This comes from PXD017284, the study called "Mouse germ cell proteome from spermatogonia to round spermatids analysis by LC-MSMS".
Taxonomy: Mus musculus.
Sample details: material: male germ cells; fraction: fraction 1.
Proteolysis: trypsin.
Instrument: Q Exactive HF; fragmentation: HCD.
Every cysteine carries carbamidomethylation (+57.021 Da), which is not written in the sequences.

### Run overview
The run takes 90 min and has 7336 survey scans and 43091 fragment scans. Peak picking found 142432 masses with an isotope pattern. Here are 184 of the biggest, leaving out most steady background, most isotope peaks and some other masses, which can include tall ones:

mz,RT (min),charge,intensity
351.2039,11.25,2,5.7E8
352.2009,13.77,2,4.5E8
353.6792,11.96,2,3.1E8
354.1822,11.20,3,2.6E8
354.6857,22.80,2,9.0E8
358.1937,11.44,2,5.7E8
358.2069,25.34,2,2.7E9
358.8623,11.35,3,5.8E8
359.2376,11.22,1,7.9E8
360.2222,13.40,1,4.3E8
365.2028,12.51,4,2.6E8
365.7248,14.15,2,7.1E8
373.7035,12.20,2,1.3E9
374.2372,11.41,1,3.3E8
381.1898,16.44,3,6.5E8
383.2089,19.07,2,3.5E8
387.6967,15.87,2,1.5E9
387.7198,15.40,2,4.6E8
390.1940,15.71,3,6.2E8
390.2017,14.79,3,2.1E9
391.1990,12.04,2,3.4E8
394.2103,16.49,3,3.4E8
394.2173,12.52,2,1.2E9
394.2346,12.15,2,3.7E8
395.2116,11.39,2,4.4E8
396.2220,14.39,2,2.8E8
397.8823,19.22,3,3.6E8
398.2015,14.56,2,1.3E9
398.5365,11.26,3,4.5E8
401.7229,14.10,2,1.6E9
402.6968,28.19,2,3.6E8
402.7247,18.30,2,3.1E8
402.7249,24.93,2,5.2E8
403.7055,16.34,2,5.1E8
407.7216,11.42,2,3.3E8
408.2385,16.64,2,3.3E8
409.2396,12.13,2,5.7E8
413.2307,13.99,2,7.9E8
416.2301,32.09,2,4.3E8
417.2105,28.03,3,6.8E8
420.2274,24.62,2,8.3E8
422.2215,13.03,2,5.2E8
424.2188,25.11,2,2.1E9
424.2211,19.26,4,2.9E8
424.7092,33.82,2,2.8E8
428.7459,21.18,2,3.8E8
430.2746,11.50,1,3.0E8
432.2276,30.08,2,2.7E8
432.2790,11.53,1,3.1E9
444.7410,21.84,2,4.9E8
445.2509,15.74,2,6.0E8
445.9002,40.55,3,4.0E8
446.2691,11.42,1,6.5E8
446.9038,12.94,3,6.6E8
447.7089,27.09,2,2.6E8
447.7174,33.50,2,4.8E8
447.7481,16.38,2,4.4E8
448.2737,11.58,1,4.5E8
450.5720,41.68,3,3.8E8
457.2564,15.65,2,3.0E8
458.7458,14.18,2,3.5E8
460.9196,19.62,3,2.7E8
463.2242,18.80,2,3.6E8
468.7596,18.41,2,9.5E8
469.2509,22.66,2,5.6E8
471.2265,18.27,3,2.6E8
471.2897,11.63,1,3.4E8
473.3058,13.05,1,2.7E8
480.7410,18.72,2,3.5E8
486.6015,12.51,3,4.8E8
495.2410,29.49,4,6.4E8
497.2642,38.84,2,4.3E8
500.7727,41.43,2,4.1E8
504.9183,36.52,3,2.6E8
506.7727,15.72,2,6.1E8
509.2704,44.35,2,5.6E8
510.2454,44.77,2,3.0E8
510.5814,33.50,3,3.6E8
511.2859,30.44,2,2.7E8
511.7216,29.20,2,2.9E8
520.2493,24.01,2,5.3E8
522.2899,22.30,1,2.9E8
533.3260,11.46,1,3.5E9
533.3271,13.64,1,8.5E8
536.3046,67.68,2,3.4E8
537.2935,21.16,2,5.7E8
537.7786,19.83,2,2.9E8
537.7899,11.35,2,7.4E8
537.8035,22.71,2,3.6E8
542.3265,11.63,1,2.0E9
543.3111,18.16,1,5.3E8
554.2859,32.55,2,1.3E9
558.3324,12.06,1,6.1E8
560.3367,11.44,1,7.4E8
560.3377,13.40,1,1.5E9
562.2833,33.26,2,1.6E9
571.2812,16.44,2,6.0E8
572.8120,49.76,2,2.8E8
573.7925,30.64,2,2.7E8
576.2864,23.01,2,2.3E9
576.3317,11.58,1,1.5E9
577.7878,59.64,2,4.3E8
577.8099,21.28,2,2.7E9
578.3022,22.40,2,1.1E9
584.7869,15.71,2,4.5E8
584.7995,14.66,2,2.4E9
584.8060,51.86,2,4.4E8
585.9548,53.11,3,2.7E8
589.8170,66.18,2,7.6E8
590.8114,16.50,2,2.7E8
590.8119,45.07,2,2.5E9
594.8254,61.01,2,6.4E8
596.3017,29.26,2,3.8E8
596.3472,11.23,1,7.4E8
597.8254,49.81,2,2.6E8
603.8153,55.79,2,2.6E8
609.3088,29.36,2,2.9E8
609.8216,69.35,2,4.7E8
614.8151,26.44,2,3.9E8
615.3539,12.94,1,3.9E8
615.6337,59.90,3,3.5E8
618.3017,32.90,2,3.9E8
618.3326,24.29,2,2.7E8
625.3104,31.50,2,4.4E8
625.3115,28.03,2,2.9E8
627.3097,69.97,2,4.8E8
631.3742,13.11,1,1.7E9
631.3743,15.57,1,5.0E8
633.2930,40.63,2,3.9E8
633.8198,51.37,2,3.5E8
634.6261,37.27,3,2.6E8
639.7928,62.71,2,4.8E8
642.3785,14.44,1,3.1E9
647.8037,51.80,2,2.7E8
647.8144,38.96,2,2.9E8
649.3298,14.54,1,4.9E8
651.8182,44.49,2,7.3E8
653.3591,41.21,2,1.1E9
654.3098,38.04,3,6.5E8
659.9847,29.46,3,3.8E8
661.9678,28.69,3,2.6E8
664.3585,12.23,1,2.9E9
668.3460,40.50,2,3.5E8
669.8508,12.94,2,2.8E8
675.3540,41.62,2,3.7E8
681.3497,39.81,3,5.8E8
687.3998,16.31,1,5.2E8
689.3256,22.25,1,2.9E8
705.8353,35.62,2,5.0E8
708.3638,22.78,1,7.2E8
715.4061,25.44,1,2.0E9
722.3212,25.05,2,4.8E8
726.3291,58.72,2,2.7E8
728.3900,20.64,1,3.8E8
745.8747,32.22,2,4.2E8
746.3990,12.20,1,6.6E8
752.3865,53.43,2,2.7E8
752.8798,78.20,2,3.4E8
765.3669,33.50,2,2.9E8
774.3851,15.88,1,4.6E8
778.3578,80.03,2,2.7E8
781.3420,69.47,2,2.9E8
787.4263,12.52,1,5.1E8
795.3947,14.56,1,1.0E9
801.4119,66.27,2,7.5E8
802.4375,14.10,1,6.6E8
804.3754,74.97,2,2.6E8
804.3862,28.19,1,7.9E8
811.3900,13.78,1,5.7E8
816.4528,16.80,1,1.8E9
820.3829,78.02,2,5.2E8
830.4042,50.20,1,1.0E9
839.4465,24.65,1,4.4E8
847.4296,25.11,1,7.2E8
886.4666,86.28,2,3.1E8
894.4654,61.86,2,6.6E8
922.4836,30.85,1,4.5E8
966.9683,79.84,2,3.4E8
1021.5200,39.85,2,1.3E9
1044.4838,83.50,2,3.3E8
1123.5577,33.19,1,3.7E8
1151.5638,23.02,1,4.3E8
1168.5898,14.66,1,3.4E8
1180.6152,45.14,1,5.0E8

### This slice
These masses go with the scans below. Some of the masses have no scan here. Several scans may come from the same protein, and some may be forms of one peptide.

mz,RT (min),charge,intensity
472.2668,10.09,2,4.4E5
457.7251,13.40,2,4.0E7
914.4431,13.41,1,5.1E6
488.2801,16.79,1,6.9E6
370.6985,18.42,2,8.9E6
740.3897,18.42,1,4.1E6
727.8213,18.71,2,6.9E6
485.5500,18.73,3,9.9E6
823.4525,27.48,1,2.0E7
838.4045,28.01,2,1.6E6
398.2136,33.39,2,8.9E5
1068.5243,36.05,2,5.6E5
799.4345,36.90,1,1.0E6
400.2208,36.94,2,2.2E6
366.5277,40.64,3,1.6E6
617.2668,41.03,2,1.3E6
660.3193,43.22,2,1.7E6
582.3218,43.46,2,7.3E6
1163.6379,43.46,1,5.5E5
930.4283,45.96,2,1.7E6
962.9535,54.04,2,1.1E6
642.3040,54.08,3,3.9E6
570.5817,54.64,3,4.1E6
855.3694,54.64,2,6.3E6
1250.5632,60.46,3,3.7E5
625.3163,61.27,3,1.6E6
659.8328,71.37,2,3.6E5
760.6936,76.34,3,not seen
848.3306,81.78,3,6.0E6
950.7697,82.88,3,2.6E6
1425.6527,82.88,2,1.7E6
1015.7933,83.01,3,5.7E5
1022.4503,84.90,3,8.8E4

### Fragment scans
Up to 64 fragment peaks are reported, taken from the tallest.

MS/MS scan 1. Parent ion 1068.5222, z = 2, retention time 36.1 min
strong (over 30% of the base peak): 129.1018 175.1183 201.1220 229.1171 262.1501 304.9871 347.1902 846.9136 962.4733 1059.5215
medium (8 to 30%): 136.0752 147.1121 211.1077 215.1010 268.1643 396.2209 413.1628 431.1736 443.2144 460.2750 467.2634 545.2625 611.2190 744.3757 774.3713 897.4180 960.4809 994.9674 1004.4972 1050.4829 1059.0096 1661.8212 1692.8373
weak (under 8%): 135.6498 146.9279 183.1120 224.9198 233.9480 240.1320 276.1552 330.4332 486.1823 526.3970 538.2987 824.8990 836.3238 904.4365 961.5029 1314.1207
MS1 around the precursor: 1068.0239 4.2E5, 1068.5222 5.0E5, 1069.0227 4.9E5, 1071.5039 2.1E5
Matched peaks: no assignments
Sequences that fit: unknown

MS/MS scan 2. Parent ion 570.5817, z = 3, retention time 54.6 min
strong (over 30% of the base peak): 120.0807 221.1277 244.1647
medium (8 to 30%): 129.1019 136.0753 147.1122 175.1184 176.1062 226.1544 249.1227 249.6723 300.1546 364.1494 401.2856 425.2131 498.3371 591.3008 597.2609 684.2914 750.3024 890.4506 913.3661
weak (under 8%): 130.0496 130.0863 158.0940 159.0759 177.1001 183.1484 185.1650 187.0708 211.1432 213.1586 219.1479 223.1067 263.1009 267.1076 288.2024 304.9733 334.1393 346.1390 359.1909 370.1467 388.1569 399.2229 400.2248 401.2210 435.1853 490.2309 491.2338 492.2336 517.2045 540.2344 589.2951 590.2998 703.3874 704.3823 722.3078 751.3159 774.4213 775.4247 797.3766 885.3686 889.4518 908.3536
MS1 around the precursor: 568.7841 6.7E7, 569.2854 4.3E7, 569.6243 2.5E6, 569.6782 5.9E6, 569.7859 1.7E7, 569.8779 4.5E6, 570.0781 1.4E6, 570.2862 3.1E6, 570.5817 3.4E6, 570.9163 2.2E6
Matched peaks:
120.08,F immonium
136.08,Y immonium
750.30,b_6
684.29,y_6
364.15,int(FSE)
175.12,y_1
425.21,y_3
913.37,b_7
597.26,y_5
158.09,y_1-NH3
885.37,a_7
346.14,int(FSE-H2O)
722.31,a_6
540.23,y_4
334.14,y_6-NH3^2
797.38,y_7
517.20,b_4-NH3
Sequences that fit:
1. DRDFSEYLSGN[Deamidated]SYR (prob. 99%)
From: RNA-binding motif protein, Y chromosome, family 9 (Rbmyf9, Q60990) (or a close relative)

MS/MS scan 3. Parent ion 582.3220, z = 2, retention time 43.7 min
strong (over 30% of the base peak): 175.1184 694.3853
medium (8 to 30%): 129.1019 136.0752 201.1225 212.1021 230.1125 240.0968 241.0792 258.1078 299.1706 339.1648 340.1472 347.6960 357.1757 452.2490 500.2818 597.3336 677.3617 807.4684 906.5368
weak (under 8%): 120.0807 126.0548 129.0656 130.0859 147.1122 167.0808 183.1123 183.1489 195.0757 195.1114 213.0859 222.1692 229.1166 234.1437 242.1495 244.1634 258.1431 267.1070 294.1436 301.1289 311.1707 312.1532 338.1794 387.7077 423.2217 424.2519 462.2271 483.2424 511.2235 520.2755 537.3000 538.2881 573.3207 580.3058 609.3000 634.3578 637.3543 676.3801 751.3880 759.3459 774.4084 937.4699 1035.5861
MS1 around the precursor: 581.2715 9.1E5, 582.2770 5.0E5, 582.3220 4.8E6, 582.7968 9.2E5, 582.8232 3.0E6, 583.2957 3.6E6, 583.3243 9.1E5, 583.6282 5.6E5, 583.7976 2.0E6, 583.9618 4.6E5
Matched peaks:
694.39,y_6
175.12,y_1
258.11,b_2
339.16,b_3-H2O
240.10,b_2-H2O
357.18,b_3
807.47,y_7
597.33,y_5
906.54,y_8
230.11,a_2
347.70,y_6^2
340.15,b_3-NH3
500.28,y_4
201.12,int(EV-CO)
299.17,y_5^2
677.36,y_6-NH3
241.08,b_2-NH3
452.25,b_4-H2O
676.38,y_6-H2O
520.28,int(PPPID)
580.31,y_5-NH3
229.12,int(EV)
423.22,int(PPID)
573.32,p-H2O^2
195.11,int(PP)
1035.59,y_9
Sequences that fit:
1. QEVLPPPIDR (prob. 99%)
From: RNA-binding motif protein, Y chromosome, family 9 (Rbmyf9, Q60990) (or a close relative)

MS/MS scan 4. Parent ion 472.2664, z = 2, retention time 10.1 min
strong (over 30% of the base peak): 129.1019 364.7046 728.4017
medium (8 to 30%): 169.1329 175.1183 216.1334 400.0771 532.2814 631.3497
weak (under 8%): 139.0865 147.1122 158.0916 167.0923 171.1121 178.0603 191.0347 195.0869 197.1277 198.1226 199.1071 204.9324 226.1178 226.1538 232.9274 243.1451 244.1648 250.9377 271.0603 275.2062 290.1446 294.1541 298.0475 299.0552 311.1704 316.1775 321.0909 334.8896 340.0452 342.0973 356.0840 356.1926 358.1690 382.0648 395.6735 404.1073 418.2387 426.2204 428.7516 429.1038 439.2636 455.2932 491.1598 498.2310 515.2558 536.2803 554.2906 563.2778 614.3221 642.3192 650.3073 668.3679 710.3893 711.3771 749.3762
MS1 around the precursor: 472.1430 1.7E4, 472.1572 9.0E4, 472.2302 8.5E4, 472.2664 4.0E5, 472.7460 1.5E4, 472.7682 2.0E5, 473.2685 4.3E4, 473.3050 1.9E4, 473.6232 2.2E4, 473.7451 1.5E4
Matched peaks:
728.40,y_6
364.70,y_6^2
532.28,y_4
175.12,y_1
169.13,int(PV-CO)
631.35,y_5
216.13,b_2
711.38,y_6-NH3
197.13,int(PV)
198.12,b_2-H2O
515.26,y_4-NH3
418.24,y_3
311.17,int(PVN)
199.11,b_2-NH3
290.14,y_2
554.29,int(PVNKD)
243.15,int(NK)
428.75,y_7^2
316.18,y_5^2
158.09,y_1-NH3
710.39,y_6-H2O
226.15,int(KP)
439.26,int(KPVN)
614.32,y_5-NH3
356.19,y_6-NH3^2
358.17,int(NKD)
Sequences that fit:
1. SKPVNKDR (prob. 99%)
From: Small nuclear ribonucleoprotein Sm D2 (Snrpd2, P62317)
Probably mixed in: GHVSHGHGR, 2+, precursor 472.23. Ions: b_2 195.09, b_3 294.15, y_4 426.22, y_5 563.28, y_6 650.31, y_7 749.38

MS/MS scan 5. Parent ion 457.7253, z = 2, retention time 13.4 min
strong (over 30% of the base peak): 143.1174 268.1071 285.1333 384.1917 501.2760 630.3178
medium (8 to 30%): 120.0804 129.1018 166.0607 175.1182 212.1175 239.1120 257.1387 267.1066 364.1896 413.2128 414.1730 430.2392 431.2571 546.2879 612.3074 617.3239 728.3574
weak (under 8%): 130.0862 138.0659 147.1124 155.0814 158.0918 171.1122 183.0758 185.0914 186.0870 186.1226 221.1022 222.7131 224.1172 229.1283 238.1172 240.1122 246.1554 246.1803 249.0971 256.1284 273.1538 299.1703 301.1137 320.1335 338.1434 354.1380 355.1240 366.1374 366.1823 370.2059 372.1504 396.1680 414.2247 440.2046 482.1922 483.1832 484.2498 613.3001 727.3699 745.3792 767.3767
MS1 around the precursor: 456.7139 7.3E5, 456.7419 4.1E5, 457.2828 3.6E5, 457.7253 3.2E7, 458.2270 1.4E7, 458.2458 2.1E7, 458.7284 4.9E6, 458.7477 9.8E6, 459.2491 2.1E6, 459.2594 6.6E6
Matched peaks:
630.32,y_6
285.13,b_2
501.28,y_5
384.19,y_7^2
430.24,y_4
257.14,a_2
175.12,y_1
413.21,y_4-NH3
414.17,b_3
267.11,int(HE)
120.08,F immonium
239.11,int(HE-CO)
612.31,y_6-H2O
249.10,int(HE-H2O)
320.13,int(HEA-H2O)
158.09,y_1-NH3
484.25,y_5-NH3
256.13,int(APS)
338.14,int(HEA)
229.13,y_2-NH3
396.17,b_3-H2O
238.12,int(APS-H2O)
185.09,int(PS)
767.38,y_7
246.16,y_2
Sequences that fit:
1. FHEAPSAR (prob. 99%)
From: RNA-binding motif protein, Y chromosome, family 9 (Rbmyf9, Q60990) (or a close relative)
Probably mixed in: AVQADGQVK, 2+, precursor 458.25. Ions: y_1 147.11, b_2 171.11, y_2 246.18, b_3 299.17, b_4 370.21, y_4 431.26, y_5 546.29, y_6 617.32, y_7 745.38

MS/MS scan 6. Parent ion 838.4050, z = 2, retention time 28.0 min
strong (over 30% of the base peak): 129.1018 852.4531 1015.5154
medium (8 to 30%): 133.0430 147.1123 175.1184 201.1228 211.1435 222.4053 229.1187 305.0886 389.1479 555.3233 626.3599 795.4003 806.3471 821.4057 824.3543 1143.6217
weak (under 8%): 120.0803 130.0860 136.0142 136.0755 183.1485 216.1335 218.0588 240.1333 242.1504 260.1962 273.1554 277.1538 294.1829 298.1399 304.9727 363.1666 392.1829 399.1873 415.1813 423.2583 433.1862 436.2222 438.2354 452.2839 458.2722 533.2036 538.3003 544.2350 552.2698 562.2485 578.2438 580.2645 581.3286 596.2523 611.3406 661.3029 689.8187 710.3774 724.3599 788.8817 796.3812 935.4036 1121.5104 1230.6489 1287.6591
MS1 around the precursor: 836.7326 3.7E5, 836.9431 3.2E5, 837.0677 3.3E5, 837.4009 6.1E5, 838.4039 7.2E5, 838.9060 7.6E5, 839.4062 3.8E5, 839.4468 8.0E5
Matched peaks:
852.45,y_8
1015.52,y_9
555.32,y_5
175.12,y_1
824.35,b_7
626.36,y_6
806.35,b_7-H2O
201.12,a_2
229.12,b_2
133.04,C(cam) immonium
1143.62,y_10
389.15,b_3
1287.66,y_12
216.13,int(SK)
724.36,y_13^2
538.30,y_5-NH3
433.19,int(CGSK)
1230.65,y_11
136.08,Y immonium
458.27,y_4
788.88,y_14^2
436.22,int(GSKY)
1121.51,b_10
661.30,b_6
533.20,b_5
298.14,int(PEA)
218.06,int(CG)
273.16,int(GSK)
Sequences that fit:
1. VECGSKYPEAPPSVR (prob. 99%)
From: Ubiquitin-conjugating enzyme E2 variant 2 (Ube2v2, Q9D2M8)

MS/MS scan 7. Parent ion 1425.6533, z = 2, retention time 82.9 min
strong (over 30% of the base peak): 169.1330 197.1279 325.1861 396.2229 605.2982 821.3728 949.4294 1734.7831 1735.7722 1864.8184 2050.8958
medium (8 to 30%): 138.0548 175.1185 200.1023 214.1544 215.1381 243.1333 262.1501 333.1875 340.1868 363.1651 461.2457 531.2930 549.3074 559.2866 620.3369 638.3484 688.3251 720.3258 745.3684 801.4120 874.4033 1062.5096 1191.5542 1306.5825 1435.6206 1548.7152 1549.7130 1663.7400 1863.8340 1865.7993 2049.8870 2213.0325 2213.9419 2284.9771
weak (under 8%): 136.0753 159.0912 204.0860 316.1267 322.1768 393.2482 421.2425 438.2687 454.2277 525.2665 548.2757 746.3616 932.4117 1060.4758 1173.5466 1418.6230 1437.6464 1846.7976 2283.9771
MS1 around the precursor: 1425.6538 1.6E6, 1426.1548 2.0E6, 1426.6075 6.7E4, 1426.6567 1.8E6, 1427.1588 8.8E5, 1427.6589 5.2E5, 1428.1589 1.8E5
Matched peaks:
325.19,int(PVQ)
605.30,y_6
396.22,int(PVQA)
169.13,int(PV-CO)
2050.90,y_18 isotope
1735.77,y_16 isotope
821.37,y_8
949.43,y_9
1734.78,y_16
197.13,int(PV)
620.34,b_6-H2O
559.29,int(PVQAY)
1191.55,y_11
1549.71,y_14 isotope
1548.72,y_14
1435.62,y_13
1306.58,y_12
1062.51,y_10
1663.74,y_15
2049.89,y_18
720.33,y_7
638.35,b_6
243.13,b_2
262.15,y_2
333.19,y_3
175.12,y_1
215.14,a_2
801.41,b_7
340.19,b_3
461.25,y_4
363.17,int(QAY)
200.10,int(QA)
745.37,int(PVQAYW)
549.31,b_5-H2O
1846.80,y_17-NH3
438.27,int(LPVQ)
322.18,b_3-H2O
421.24,b_4-H2O
159.09,W immonium
2283.98,y_20
932.41,y_17^2
548.28,y_5
136.08,Y immonium
316.13,int(WE)
1173.55,y_11-H2O
Sequences that fit:
1. ELPVQAYWEADLEDELQTDGSQASR (prob. 99%)
From: BH3-interacting domain death agonist (Bid, P70444)

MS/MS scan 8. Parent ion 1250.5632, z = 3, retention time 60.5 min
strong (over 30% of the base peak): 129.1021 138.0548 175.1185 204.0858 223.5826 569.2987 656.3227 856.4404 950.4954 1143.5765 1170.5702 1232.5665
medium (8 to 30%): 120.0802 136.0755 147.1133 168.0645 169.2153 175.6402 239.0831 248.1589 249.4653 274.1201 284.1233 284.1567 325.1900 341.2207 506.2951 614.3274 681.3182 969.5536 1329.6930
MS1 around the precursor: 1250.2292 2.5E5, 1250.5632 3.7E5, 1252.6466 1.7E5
Matched peaks:
1143.58,y_11
856.44,y_8
656.32,y_6
129.10,y_1-H2O
569.30,y_5
1329.69,y_13
284.12,int(DPA)
681.32,b_7-H2O
147.11,y_1
284.16,b_3
136.08,Y immonium
248.16,y_2
Sequences that fit:
1. SPVQEASSATDTDTNSQEDPADTASVSSLSLSTGYTK at M+2 (prob. 60%)
2. none of these (prob. 40%)
From: Protein FAM91A1 (Fam91a1, Q3UVG3), if the peptide is right

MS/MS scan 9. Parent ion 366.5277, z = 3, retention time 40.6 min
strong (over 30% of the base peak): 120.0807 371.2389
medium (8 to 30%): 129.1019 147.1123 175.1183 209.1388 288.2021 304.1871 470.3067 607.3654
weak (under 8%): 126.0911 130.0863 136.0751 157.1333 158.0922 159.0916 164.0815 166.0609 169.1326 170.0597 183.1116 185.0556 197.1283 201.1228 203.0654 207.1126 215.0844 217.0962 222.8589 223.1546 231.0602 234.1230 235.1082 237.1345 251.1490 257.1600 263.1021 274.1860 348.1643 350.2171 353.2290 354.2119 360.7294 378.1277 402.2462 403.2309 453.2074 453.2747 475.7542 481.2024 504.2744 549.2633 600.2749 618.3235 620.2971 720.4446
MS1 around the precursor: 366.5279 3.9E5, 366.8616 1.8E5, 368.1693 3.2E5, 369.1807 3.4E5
Matched peaks:
120.08,F immonium
371.24,y_3
175.12,y_1
470.31,y_4
607.37,y_5
209.14,int(HV-CO)
304.19,y_5^2
354.21,y_3-NH3
237.13,int(HV)
481.20,int(N[Deamidated]DIH)
197.13,int(VP)
251.15,int(IH)
169.13,int(VP-CO)
158.09,y_1-NH3
231.06,int(N[Deamidated]D)
378.13,b_3
274.19,y_2
235.11,a_2
353.23,y_3-H2O
203.07,int(N[Deamidated]D-CO)
223.15,int(IH-CO)
360.73,y_6^2
257.16,y_2-NH3
350.22,int(IHV)
263.10,b_2
453.27,y_4-NH3
475.75,y_8^2
720.44,y_6
Sequences that fit:
1. FN[Deamidated]DIHVPVR (prob. 99%)
From: Sister chromatid cohesion protein PDS5 homolog A (Pds5a, Q6A026)

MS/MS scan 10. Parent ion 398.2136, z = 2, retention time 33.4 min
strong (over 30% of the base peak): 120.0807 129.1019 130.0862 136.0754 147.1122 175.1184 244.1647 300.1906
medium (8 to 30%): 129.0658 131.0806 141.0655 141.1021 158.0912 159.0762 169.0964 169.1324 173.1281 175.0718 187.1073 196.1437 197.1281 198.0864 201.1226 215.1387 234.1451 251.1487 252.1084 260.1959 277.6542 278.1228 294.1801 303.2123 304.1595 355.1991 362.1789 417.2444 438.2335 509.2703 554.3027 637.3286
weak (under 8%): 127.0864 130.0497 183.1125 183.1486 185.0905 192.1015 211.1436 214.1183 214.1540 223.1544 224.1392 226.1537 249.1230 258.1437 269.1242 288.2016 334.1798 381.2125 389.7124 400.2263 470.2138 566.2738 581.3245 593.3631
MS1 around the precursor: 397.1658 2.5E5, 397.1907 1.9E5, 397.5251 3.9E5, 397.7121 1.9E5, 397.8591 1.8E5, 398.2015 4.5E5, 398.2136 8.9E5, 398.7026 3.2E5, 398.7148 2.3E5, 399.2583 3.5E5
Matched peaks:
120.08,F immonium
129.10,y_1-H2O
147.11,y_1
130.09,y_1-NH3
187.11,a_2
234.15,y_2
334.18,a_3
581.32,y_5
Sequences that fit:
1. DVFTVSK (prob. 65%)
2. none of these (prob. 35%)
From: Protein unc-13 homolog B (Unc13b, Q9Z1N9), if the peptide is right

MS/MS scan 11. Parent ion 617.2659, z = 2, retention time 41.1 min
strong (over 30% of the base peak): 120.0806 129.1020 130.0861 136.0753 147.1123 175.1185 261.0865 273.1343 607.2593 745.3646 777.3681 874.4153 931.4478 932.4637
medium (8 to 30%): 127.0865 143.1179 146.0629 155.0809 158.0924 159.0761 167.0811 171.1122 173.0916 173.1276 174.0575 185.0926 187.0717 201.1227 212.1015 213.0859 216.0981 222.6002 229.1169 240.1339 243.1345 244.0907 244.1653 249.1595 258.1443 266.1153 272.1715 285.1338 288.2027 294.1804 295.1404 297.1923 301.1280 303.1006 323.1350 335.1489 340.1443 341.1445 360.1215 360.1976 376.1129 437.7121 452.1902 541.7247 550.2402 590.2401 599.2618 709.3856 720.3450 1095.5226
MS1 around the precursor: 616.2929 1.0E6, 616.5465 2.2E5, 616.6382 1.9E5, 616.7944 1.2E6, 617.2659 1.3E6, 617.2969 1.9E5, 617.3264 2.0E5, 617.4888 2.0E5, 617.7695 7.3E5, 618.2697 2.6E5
Matched peaks:
607.26,y_5
175.12,y_1
777.37,y_7
931.45,y_9
874.42,y_8
174.06,b_1
212.10,int(GPG)
720.35,y_6
146.06,a_1
360.12,b_3
158.09,y_1-NH3
303.10,b_2
341.14,int(EGPG)
550.24,y_4
258.14,int(LGS)
437.71,y_8^2
240.13,int(LGS-H2O)
590.24,y_5-NH3
335.15,y_2
Sequences that fit:
1. [Acetyl]-MEGPGLGSQCR (prob. 99%)
From: Palmitoyltransferase ZDHHC13 (Zdhhc13, Q9CWU2)

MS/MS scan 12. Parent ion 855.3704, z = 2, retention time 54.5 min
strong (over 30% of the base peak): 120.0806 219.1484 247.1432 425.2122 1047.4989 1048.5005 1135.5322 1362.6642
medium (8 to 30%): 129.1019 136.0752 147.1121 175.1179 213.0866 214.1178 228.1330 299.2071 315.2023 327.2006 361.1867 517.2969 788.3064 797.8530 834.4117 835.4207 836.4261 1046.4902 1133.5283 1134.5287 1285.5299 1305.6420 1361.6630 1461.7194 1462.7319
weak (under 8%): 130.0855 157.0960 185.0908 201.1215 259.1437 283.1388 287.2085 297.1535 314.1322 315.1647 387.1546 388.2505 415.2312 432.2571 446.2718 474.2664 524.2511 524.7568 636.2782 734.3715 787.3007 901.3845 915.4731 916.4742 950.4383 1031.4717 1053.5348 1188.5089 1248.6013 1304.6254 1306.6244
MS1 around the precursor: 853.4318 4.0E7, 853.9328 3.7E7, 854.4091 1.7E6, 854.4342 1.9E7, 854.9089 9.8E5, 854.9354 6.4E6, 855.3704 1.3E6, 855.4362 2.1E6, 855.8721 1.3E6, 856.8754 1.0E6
Matched peaks: no assignments
Sequences that fit: unidentified

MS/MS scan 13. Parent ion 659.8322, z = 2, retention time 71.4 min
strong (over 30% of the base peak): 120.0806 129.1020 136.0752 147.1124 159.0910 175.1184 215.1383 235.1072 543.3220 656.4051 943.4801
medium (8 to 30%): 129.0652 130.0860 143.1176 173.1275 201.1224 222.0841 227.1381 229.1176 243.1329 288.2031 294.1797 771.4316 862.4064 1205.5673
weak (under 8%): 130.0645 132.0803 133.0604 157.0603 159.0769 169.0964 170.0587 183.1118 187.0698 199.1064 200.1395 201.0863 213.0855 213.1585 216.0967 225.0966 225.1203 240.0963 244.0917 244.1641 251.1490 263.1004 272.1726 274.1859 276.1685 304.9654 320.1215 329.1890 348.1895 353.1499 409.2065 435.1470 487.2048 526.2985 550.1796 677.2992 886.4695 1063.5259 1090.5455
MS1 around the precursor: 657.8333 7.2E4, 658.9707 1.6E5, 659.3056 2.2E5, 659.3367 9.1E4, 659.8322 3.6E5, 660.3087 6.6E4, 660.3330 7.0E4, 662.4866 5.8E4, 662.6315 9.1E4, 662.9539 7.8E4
Matched peaks:
120.08,F immonium
543.32,y_5
943.48,y_9
175.12,y_1
235.11,int(N[Deamidated]F-CO)
656.41,y_6
229.12,b_2
771.43,y_7
201.12,a_2
1205.57,y_11
288.20,y_2
1090.55,y_10
263.10,int(N[Deamidated]F)
159.08,int(SA)
435.15,int(N[Deamidated]FGD)
348.19,a_3
526.30,y_5-NH3
886.47,y_8
320.12,int(N[Deamidated]FG)
Sequences that fit:
1. LN[Deamidated]FGDDIPSALR (prob. 99%)
From: E3 ubiquitin-protein ligase CHIP (Stub1, Q9WUD1)

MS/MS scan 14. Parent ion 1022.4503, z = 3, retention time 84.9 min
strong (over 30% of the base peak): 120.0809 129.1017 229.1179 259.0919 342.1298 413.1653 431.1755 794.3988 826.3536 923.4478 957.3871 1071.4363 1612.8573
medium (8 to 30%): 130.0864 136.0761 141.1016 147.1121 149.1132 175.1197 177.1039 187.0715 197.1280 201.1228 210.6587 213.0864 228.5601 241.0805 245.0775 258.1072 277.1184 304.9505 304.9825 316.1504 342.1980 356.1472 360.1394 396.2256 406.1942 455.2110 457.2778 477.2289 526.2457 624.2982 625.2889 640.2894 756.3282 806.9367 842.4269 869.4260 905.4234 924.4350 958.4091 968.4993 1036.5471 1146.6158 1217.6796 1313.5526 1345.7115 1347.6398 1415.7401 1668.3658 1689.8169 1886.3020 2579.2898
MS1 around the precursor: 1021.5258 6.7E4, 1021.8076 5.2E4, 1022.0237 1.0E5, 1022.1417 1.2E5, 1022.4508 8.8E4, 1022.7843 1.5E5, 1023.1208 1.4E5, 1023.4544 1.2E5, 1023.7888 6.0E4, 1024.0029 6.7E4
Matched peaks:
120.08,F immonium
1071.44,y_10
826.35,y_8
129.10,y_1-H2O
957.39,y_9
229.12,b_2
342.20,b_3
406.19,y_4
1347.64,b_13
477.23,y_5
958.41,y_17-NH3^2
640.29,y_6
201.12,a_2
147.11,y_1
136.08,Y immonium
842.43,b_8
1313.55,y_12
130.09,y_1-NH3
Sequences that fit:
1. LDLLNSGEGFSDVFEEEINMGEYAGSDK (prob. 90%)
From: DENN domain-containing protein 1A (Dennd1a, Q8K382)

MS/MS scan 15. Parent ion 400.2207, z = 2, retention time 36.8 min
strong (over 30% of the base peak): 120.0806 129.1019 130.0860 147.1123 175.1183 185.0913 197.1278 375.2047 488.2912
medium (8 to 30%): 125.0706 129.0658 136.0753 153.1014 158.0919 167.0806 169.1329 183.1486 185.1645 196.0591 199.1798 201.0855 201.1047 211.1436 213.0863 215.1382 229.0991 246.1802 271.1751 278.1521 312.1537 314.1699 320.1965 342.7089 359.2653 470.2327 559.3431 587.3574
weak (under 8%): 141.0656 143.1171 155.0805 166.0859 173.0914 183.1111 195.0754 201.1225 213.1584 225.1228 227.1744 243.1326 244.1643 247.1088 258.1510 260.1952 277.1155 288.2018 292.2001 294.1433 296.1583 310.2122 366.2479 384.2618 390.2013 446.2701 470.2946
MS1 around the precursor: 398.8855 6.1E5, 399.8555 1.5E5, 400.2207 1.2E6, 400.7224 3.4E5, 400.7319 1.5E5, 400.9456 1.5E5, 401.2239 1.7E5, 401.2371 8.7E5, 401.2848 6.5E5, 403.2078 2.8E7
Matched peaks:
375.20,y_3
147.11,y_1
185.09,a_2
129.10,y_1-H2O
130.09,y_1-NH3
488.29,y_4
278.15,y_2
213.09,b_2
312.15,b_3
587.36,y_5
342.71,y_6^2
310.21,int(PVL)
195.08,b_2-H2O
294.14,b_3-H2O
Sequences that fit:
1. DPVLPMK (prob. 99%)
From: Sister chromatid cohesion protein PDS5 homolog A (Pds5a, Q6A026)

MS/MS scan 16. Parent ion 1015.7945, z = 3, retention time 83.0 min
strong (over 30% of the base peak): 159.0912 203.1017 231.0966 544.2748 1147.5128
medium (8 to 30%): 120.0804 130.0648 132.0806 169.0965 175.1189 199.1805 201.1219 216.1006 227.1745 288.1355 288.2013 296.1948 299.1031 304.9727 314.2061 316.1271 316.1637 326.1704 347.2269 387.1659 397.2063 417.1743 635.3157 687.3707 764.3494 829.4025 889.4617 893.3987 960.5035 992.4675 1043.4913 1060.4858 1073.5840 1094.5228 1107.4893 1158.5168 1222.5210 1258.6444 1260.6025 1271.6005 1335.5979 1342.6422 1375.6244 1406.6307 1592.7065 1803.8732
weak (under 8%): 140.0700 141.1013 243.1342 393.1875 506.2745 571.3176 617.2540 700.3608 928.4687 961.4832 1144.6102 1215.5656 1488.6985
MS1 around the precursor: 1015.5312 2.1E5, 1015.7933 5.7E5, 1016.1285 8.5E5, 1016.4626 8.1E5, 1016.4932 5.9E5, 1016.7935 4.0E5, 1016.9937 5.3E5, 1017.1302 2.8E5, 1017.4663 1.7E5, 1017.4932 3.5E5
Matched peaks:
159.09,W immonium
203.10,a_2
231.10,b_2
175.12,y_1
893.40,y_7
1222.52,y_10
829.40,y_7-CH4SO
764.35,y_6
387.17,int(WEA)
1158.52,y_19^2
1043.49,y_9-CH4SO
1342.64,y_12-CH4SO
417.17,b_3
1406.63,y_12
1335.60,y_11
992.47,y_8
1107.49,y_9
1592.71,y_13
635.32,y_5
1271.60,y_11-CH4SO
506.27,y_4
571.32,y_5-CH4SO
393.19,y_3
700.36,y_6-CH4SO
928.47,y_8-CH4SO
617.25,b_5
Sequences that fit:
1. TEWEALELTDHQWALDDVEEELM[Oxidation]AR (prob. 99%)
From: ER membrane protein complex subunit 3 (Emc3, Q99KI3)

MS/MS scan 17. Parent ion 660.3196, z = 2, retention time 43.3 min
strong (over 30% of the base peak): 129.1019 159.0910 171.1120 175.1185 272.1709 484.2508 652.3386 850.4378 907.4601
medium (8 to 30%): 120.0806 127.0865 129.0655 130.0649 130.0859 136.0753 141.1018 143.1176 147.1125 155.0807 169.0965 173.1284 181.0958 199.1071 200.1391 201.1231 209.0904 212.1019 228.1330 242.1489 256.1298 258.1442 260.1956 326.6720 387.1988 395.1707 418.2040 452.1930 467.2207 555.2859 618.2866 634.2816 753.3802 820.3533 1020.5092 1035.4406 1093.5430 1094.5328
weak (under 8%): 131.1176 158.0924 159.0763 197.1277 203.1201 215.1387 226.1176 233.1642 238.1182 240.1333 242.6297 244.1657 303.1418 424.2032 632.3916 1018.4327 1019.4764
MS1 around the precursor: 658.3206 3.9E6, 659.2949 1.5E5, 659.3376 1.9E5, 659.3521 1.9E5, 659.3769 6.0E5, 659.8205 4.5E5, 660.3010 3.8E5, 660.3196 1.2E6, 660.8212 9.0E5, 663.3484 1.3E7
Matched peaks:
652.34,y_6
175.12,y_1
159.09,W immonium
907.46,y_9
484.25,y_4
850.44,y_8
199.11,a_2
395.17,b_3-H2O
1093.54,y_10
467.22,y_4-NH3
169.10,int(PA)
452.19,b_4-H2O
326.67,y_6^2
155.08,int(GP)
209.09,b_2-H2O
753.38,y_7
141.10,int(PA-CO)
387.20,y_3
555.29,y_5
127.09,int(GP-CO)
256.13,int(GPT)
238.12,int(GPT-H2O)
158.09,y_1-NH3
Sequences that fit:
1. EPWGPTPAPPDR (prob. 99%)
From: DENN domain-containing protein 1A (Dennd1a, Q8K382)

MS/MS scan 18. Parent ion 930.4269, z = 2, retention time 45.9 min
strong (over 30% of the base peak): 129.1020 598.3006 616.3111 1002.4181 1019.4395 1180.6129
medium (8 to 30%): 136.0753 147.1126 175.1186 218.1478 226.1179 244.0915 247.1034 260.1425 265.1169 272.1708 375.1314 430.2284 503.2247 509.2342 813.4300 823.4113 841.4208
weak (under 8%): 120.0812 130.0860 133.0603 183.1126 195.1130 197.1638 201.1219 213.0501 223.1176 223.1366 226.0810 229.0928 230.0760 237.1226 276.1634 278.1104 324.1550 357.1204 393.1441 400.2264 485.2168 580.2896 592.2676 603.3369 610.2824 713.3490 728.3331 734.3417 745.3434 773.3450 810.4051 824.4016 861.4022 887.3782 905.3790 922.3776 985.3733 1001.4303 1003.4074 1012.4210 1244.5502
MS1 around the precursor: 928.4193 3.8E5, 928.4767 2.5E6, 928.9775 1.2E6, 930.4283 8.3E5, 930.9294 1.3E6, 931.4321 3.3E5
Matched peaks:
1019.44,y_9
616.31,b_5
1002.42,y_9-NH3
598.30,b_5-H2O
244.09,b_2
136.08,Y immonium
247.10,y_2
841.42,b_7
823.41,b_7-H2O
509.23,int(PPEGQ)
226.12,int(PQ)
813.43,a_7
503.22,b_4
375.13,b_3
260.14,int(MK)
265.12,int(TY)
230.08,y_2-NH3
324.16,int(PPE)
922.38,y_8
133.06,y_1
610.28,int(PPEGQT)
237.12,int(TY-CO)
195.11,int(PP)
1001.43,y_9-H2O
226.08,b_2-H2O
357.12,b_3-H2O
485.22,b_4-H2O
1244.55,y_11
278.11,int(YN)
393.14,y_3-NH3
229.09,y_2-H2O
824.40,b_7-NH3
Sequences that fit:
1. ENMKLPQPPEGQTYNN (prob. 99%)
From: Ubiquitin-conjugating enzyme E2 variant 2 (Ube2v2, Q9D2M8)

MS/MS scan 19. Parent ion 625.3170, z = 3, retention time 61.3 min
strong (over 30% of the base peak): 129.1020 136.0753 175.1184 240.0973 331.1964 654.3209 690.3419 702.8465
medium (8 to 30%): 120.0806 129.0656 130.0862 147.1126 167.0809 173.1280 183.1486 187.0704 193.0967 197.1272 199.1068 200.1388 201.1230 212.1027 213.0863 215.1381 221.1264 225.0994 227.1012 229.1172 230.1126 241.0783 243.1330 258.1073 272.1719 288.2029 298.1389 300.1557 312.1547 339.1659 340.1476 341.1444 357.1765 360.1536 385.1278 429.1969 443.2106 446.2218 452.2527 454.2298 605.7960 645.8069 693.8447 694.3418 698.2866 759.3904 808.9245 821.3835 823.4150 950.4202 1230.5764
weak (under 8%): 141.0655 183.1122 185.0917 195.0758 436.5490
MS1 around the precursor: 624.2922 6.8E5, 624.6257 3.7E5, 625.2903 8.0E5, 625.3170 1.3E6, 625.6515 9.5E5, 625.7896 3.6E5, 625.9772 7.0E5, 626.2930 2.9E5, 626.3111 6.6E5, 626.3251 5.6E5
Against scan 3, the neutral mass is about 710.30 Da heavier. The peaks in common include that scan's b_2, b_3 and y_1. Moved by the same mass, divided by the ion's charge: scan 3's y_5^2 to 654.32 (y_10^2 here), y_6^2 to 702.85 (y_11^2 here).
Matched peaks:
702.85,y_11^2
175.12,y_1
654.32,y_10^2
136.08,Y immonium
240.10,b_2-H2O
120.08,F immonium
339.17,b_3-H2O
258.11,b_2
229.12,int(EV)
201.12,int(EV-CO)
759.39,y_12^2
605.80,y_9^2
357.18,b_3
808.92,y_13^2
340.15,b_3-NH3
694.34,y_11-NH3^2
230.11,a_2
241.08,b_2-NH3
693.84,y_11-H2O^2
452.25,b_4-H2O
443.21,y_6^2
645.81,y_10-NH3^2
Sequences that fit:
1. QEVLPPPIDREYFDR (prob. 99%)
From: RNA-binding motif protein, Y chromosome, family 9 (Rbmyf9, Q60990) (or a close relative)
Probably mixed in: ADIEMPFDPSK, 2+, precursor 625.29. Ions: y_1 147.11, b_2 187.07, b_3 300.16, y_3 331.20, b_4 429.20, y_4 446.22, y_6 690.34, y_7 821.38, y_8 950.42

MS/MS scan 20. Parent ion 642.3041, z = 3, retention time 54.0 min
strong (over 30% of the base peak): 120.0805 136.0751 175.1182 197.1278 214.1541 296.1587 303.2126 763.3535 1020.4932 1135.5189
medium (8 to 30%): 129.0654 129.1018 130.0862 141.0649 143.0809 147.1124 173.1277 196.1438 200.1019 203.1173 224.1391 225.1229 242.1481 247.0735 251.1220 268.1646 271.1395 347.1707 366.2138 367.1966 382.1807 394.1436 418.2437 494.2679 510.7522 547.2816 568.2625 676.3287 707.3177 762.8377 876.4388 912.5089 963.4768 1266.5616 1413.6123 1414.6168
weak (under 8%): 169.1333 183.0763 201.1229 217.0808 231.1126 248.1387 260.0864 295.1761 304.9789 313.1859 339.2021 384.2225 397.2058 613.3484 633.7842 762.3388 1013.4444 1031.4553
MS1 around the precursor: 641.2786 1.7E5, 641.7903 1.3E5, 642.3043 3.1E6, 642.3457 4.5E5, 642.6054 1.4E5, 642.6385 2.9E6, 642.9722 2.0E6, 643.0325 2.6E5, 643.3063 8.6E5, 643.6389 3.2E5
Matched peaks:
303.21,y_2
763.35,y_6
120.08,F immonium
175.12,y_1
214.15,a_2
1135.52,y_10
1020.49,y_9
296.16,b_3-NH3
494.27,b_5-H2O
200.10,int(AQ)
1266.56,y_11
876.44,y_7
271.14,int(AAQ)
676.33,y_5
547.28,y_4
173.13,int(SL-CO)
963.48,y_8
242.15,b_2
143.08,int(AA)
510.75,y_9^2
224.14,b_2-H2O
418.24,y_3
707.32,y_12^2
762.84,y_13-NH3^2
225.12,b_2-NH3
247.07,int(MN[Deamidated])
382.18,y_6^2
366.21,b_4-H2O
367.20,b_4-NH3
394.14,int(FMN[Deamidated])
568.26,y_10^2
347.17,int(AQF)
295.18,b_3-H2O
201.12,int(SL)
313.19,b_3
260.09,int(N[Deamidated]GS)
633.78,y_11^2
762.34,y_13-H2O^2
1031.46,b_10-H2O
217.08,int(SE)
384.22,b_4
Sequences that fit:
1. QLAAQFMN[Deamidated]GSLSEEDKR (prob. 99%)
From: BH3-interacting domain death agonist (Bid, P70444)

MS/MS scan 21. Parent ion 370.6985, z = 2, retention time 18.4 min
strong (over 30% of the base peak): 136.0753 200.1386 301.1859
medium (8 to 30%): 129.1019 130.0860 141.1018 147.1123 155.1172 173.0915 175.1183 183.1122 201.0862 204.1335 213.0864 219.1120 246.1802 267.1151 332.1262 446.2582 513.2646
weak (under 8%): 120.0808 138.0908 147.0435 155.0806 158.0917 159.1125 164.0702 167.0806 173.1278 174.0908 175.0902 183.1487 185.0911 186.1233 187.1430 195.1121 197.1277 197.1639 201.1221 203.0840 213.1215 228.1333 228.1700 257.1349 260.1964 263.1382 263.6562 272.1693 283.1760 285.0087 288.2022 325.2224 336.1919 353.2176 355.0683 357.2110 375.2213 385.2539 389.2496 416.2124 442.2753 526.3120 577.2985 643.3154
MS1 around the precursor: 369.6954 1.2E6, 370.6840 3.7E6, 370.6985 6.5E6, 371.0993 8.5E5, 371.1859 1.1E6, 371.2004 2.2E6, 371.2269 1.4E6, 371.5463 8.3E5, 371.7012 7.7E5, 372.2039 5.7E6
Matched peaks:
301.19,y_3
200.14,a_2
147.11,y_1
129.10,y_1-H2O
204.13,y_2
130.09,y_1-NH3
513.26,y_5
416.21,y_4
257.13,y_5^2
283.18,y_3-H2O
228.13,b_2
186.12,y_2-H2O
Sequences that fit:
1. NLPDPGK (prob. 99%)
From: Sister chromatid cohesion protein PDS5 homolog A (Pds5a, Q6A026) (or a close relative)

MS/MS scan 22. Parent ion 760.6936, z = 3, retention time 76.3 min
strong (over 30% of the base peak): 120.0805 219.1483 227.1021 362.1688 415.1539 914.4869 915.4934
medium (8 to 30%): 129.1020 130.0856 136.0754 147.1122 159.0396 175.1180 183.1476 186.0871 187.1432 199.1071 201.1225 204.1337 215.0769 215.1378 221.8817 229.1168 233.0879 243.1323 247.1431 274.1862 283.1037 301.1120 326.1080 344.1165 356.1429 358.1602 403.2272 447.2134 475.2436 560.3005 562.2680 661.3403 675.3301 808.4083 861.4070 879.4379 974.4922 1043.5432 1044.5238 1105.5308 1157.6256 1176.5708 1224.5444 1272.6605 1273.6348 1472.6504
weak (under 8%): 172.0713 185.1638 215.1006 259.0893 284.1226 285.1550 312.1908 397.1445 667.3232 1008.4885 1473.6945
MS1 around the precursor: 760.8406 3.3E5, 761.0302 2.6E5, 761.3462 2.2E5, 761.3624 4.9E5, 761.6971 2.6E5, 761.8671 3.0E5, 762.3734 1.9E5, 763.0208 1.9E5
Matched peaks:
120.08,F immonium
215.14,a_2
356.14,int(EPE)
175.12,y_1
562.27,y_4
243.13,b_2
136.08,Y immonium
808.41,b_7
675.33,int(PITFSE)
661.34,y_5
879.44,y_7
1224.54,y_10
475.24,y_3
1472.65,b_13
1008.49,y_8
312.19,a_3
667.32,int(PEEPIT)
Sequences that fit:
1. IEPEEPITFSEEAFVSHYR (prob. 99%)
From: DENN domain-containing protein 1A (Dennd1a, Q8K382)

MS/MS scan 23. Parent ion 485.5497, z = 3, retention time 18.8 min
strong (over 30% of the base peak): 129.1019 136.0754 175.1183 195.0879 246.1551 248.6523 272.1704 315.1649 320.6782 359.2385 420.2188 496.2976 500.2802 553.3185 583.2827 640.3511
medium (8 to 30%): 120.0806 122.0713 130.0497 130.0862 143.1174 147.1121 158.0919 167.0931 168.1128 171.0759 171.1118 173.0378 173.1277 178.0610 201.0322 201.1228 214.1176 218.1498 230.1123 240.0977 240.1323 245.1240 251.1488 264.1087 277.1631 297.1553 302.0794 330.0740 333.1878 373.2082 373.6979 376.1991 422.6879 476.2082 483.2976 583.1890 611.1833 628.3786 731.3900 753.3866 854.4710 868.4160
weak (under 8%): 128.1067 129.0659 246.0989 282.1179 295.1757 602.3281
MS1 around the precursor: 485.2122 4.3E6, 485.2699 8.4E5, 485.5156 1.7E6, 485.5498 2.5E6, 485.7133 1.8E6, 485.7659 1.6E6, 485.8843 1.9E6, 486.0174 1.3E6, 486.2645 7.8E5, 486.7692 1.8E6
Matched peaks:
175.12,y_1
420.22,y_4
583.28,y_5
136.08,Y immonium
195.09,b_2
264.11,b_3-H3PO4
167.09,a_2
333.19,y_3
158.09,y_1-NH3
868.42,y_8
245.12,y_2-NH3
753.39,y_7
Sequences that fit:
1. GHS[Phospho]PKDGLYSASR (prob. 90%)
From: RNA-binding motif protein, Y chromosome, family 9 (Rbmyf9, Q60990) (or a close relative)

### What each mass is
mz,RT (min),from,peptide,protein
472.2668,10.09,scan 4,SKPVNKDR,Snrpd2
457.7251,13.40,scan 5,FHEAPSAR,Rbmyf9 (or a close relative)
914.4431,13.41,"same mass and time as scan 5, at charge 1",FHEAPSAR,Rbmyf9 (or a close relative)
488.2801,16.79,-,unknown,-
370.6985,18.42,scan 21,NLPDPGK,Pds5a (or a close relative)
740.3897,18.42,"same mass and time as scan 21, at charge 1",NLPDPGK,Pds5a (or a close relative)
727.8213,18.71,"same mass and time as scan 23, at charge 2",GHS[Phospho]PKDGLYSASR,Rbmyf9 (or a close relative)
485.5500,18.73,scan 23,GHS[Phospho]PKDGLYSASR,Rbmyf9 (or a close relative)
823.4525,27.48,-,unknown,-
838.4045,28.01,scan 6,VECGSKYPEAPPSVR,Ube2v2
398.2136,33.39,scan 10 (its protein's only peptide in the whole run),DVFTVSK (uncertain),"Unc13b, if the peptide is right (rests on one peptide)"
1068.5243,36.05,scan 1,unknown,-
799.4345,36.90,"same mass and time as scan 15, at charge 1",DPVLPMK,Pds5a
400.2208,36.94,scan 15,DPVLPMK,Pds5a
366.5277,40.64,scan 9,FN[Deamidated]DIHVPVR,Pds5a
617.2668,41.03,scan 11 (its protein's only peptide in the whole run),[Acetyl]-MEGPGLGSQCR,Zdhhc13 (rests on one peptide)
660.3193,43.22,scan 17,EPWGPTPAPPDR,Dennd1a
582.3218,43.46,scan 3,QEVLPPPIDR,Rbmyf9 (or a close relative)
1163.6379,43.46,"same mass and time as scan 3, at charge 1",QEVLPPPIDR,Rbmyf9 (or a close relative)
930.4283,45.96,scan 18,ENMKLPQPPEGQTYNN,Ube2v2
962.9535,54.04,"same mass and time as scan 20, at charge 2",QLAAQFMN[Deamidated]GSLSEEDKR,Bid
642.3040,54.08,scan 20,QLAAQFMN[Deamidated]GSLSEEDKR,Bid
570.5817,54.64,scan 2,DRDFSEYLSGN[Deamidated]SYR,Rbmyf9 (or a close relative)
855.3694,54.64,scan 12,unknown,-
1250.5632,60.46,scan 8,SPVQEASSATDTDTNSQEDPADTASVSSLSLSTGYTK at M+2 (uncertain),"Fam91a1, if the peptide is right"
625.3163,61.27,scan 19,QEVLPPPIDREYFDR,Rbmyf9 (or a close relative)
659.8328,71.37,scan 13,LN[Deamidated]FGDDIPSALR,Stub1
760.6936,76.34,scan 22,IEPEEPITFSEEAFVSHYR,Dennd1a
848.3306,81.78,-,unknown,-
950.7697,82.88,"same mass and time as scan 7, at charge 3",ELPVQAYWEADLEDELQTDGSQASR,Bid
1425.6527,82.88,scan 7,ELPVQAYWEADLEDELQTDGSQASR,Bid
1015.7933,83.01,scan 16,TEWEALELTDHQWALDDVEEELM[Oxidation]AR,Emc3
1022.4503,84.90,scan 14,LDLLNSGEGFSDVFEEEINMGEYAGSDK,Dennd1a

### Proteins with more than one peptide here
- Scans 2, 3, 5, 19 and 23: 5 peptides of RNA-binding motif protein, Y chromosome, family 9 (Rbmyf9, Q60990). These scans cover residues 256-269, 278-285, 326-340 and 347-359 of its 380 residues. Each could also come from a close relative.
- Scans 6 and 18: 2 peptides of Ubiquitin-conjugating enzyme E2 variant 2 (Ube2v2, Q9D2M8). These scans cover residues 67-81 and 130-145 of its 145 residues.
- Scans 7 and 20: 2 peptides of BH3-interacting domain death agonist (Bid, P70444). These scans cover residues 41-65 and 108-124 of its 195 residues.
- Scans 9, 15 and 21: 3 peptides of Sister chromatid cohesion protein PDS5 homolog A (Pds5a, Q6A026). These scans cover residues 331-339, 544-550 and 1099-1105 of its 1332 residues. 1 of the peptides could also come from a close relative.
- Scans 14, 17 and 22: 3 peptides of DENN domain-containing protein 1A (Dennd1a, Q8K382). These scans cover residues 329-347, 372-399 and 553-564 of its 1016 residues.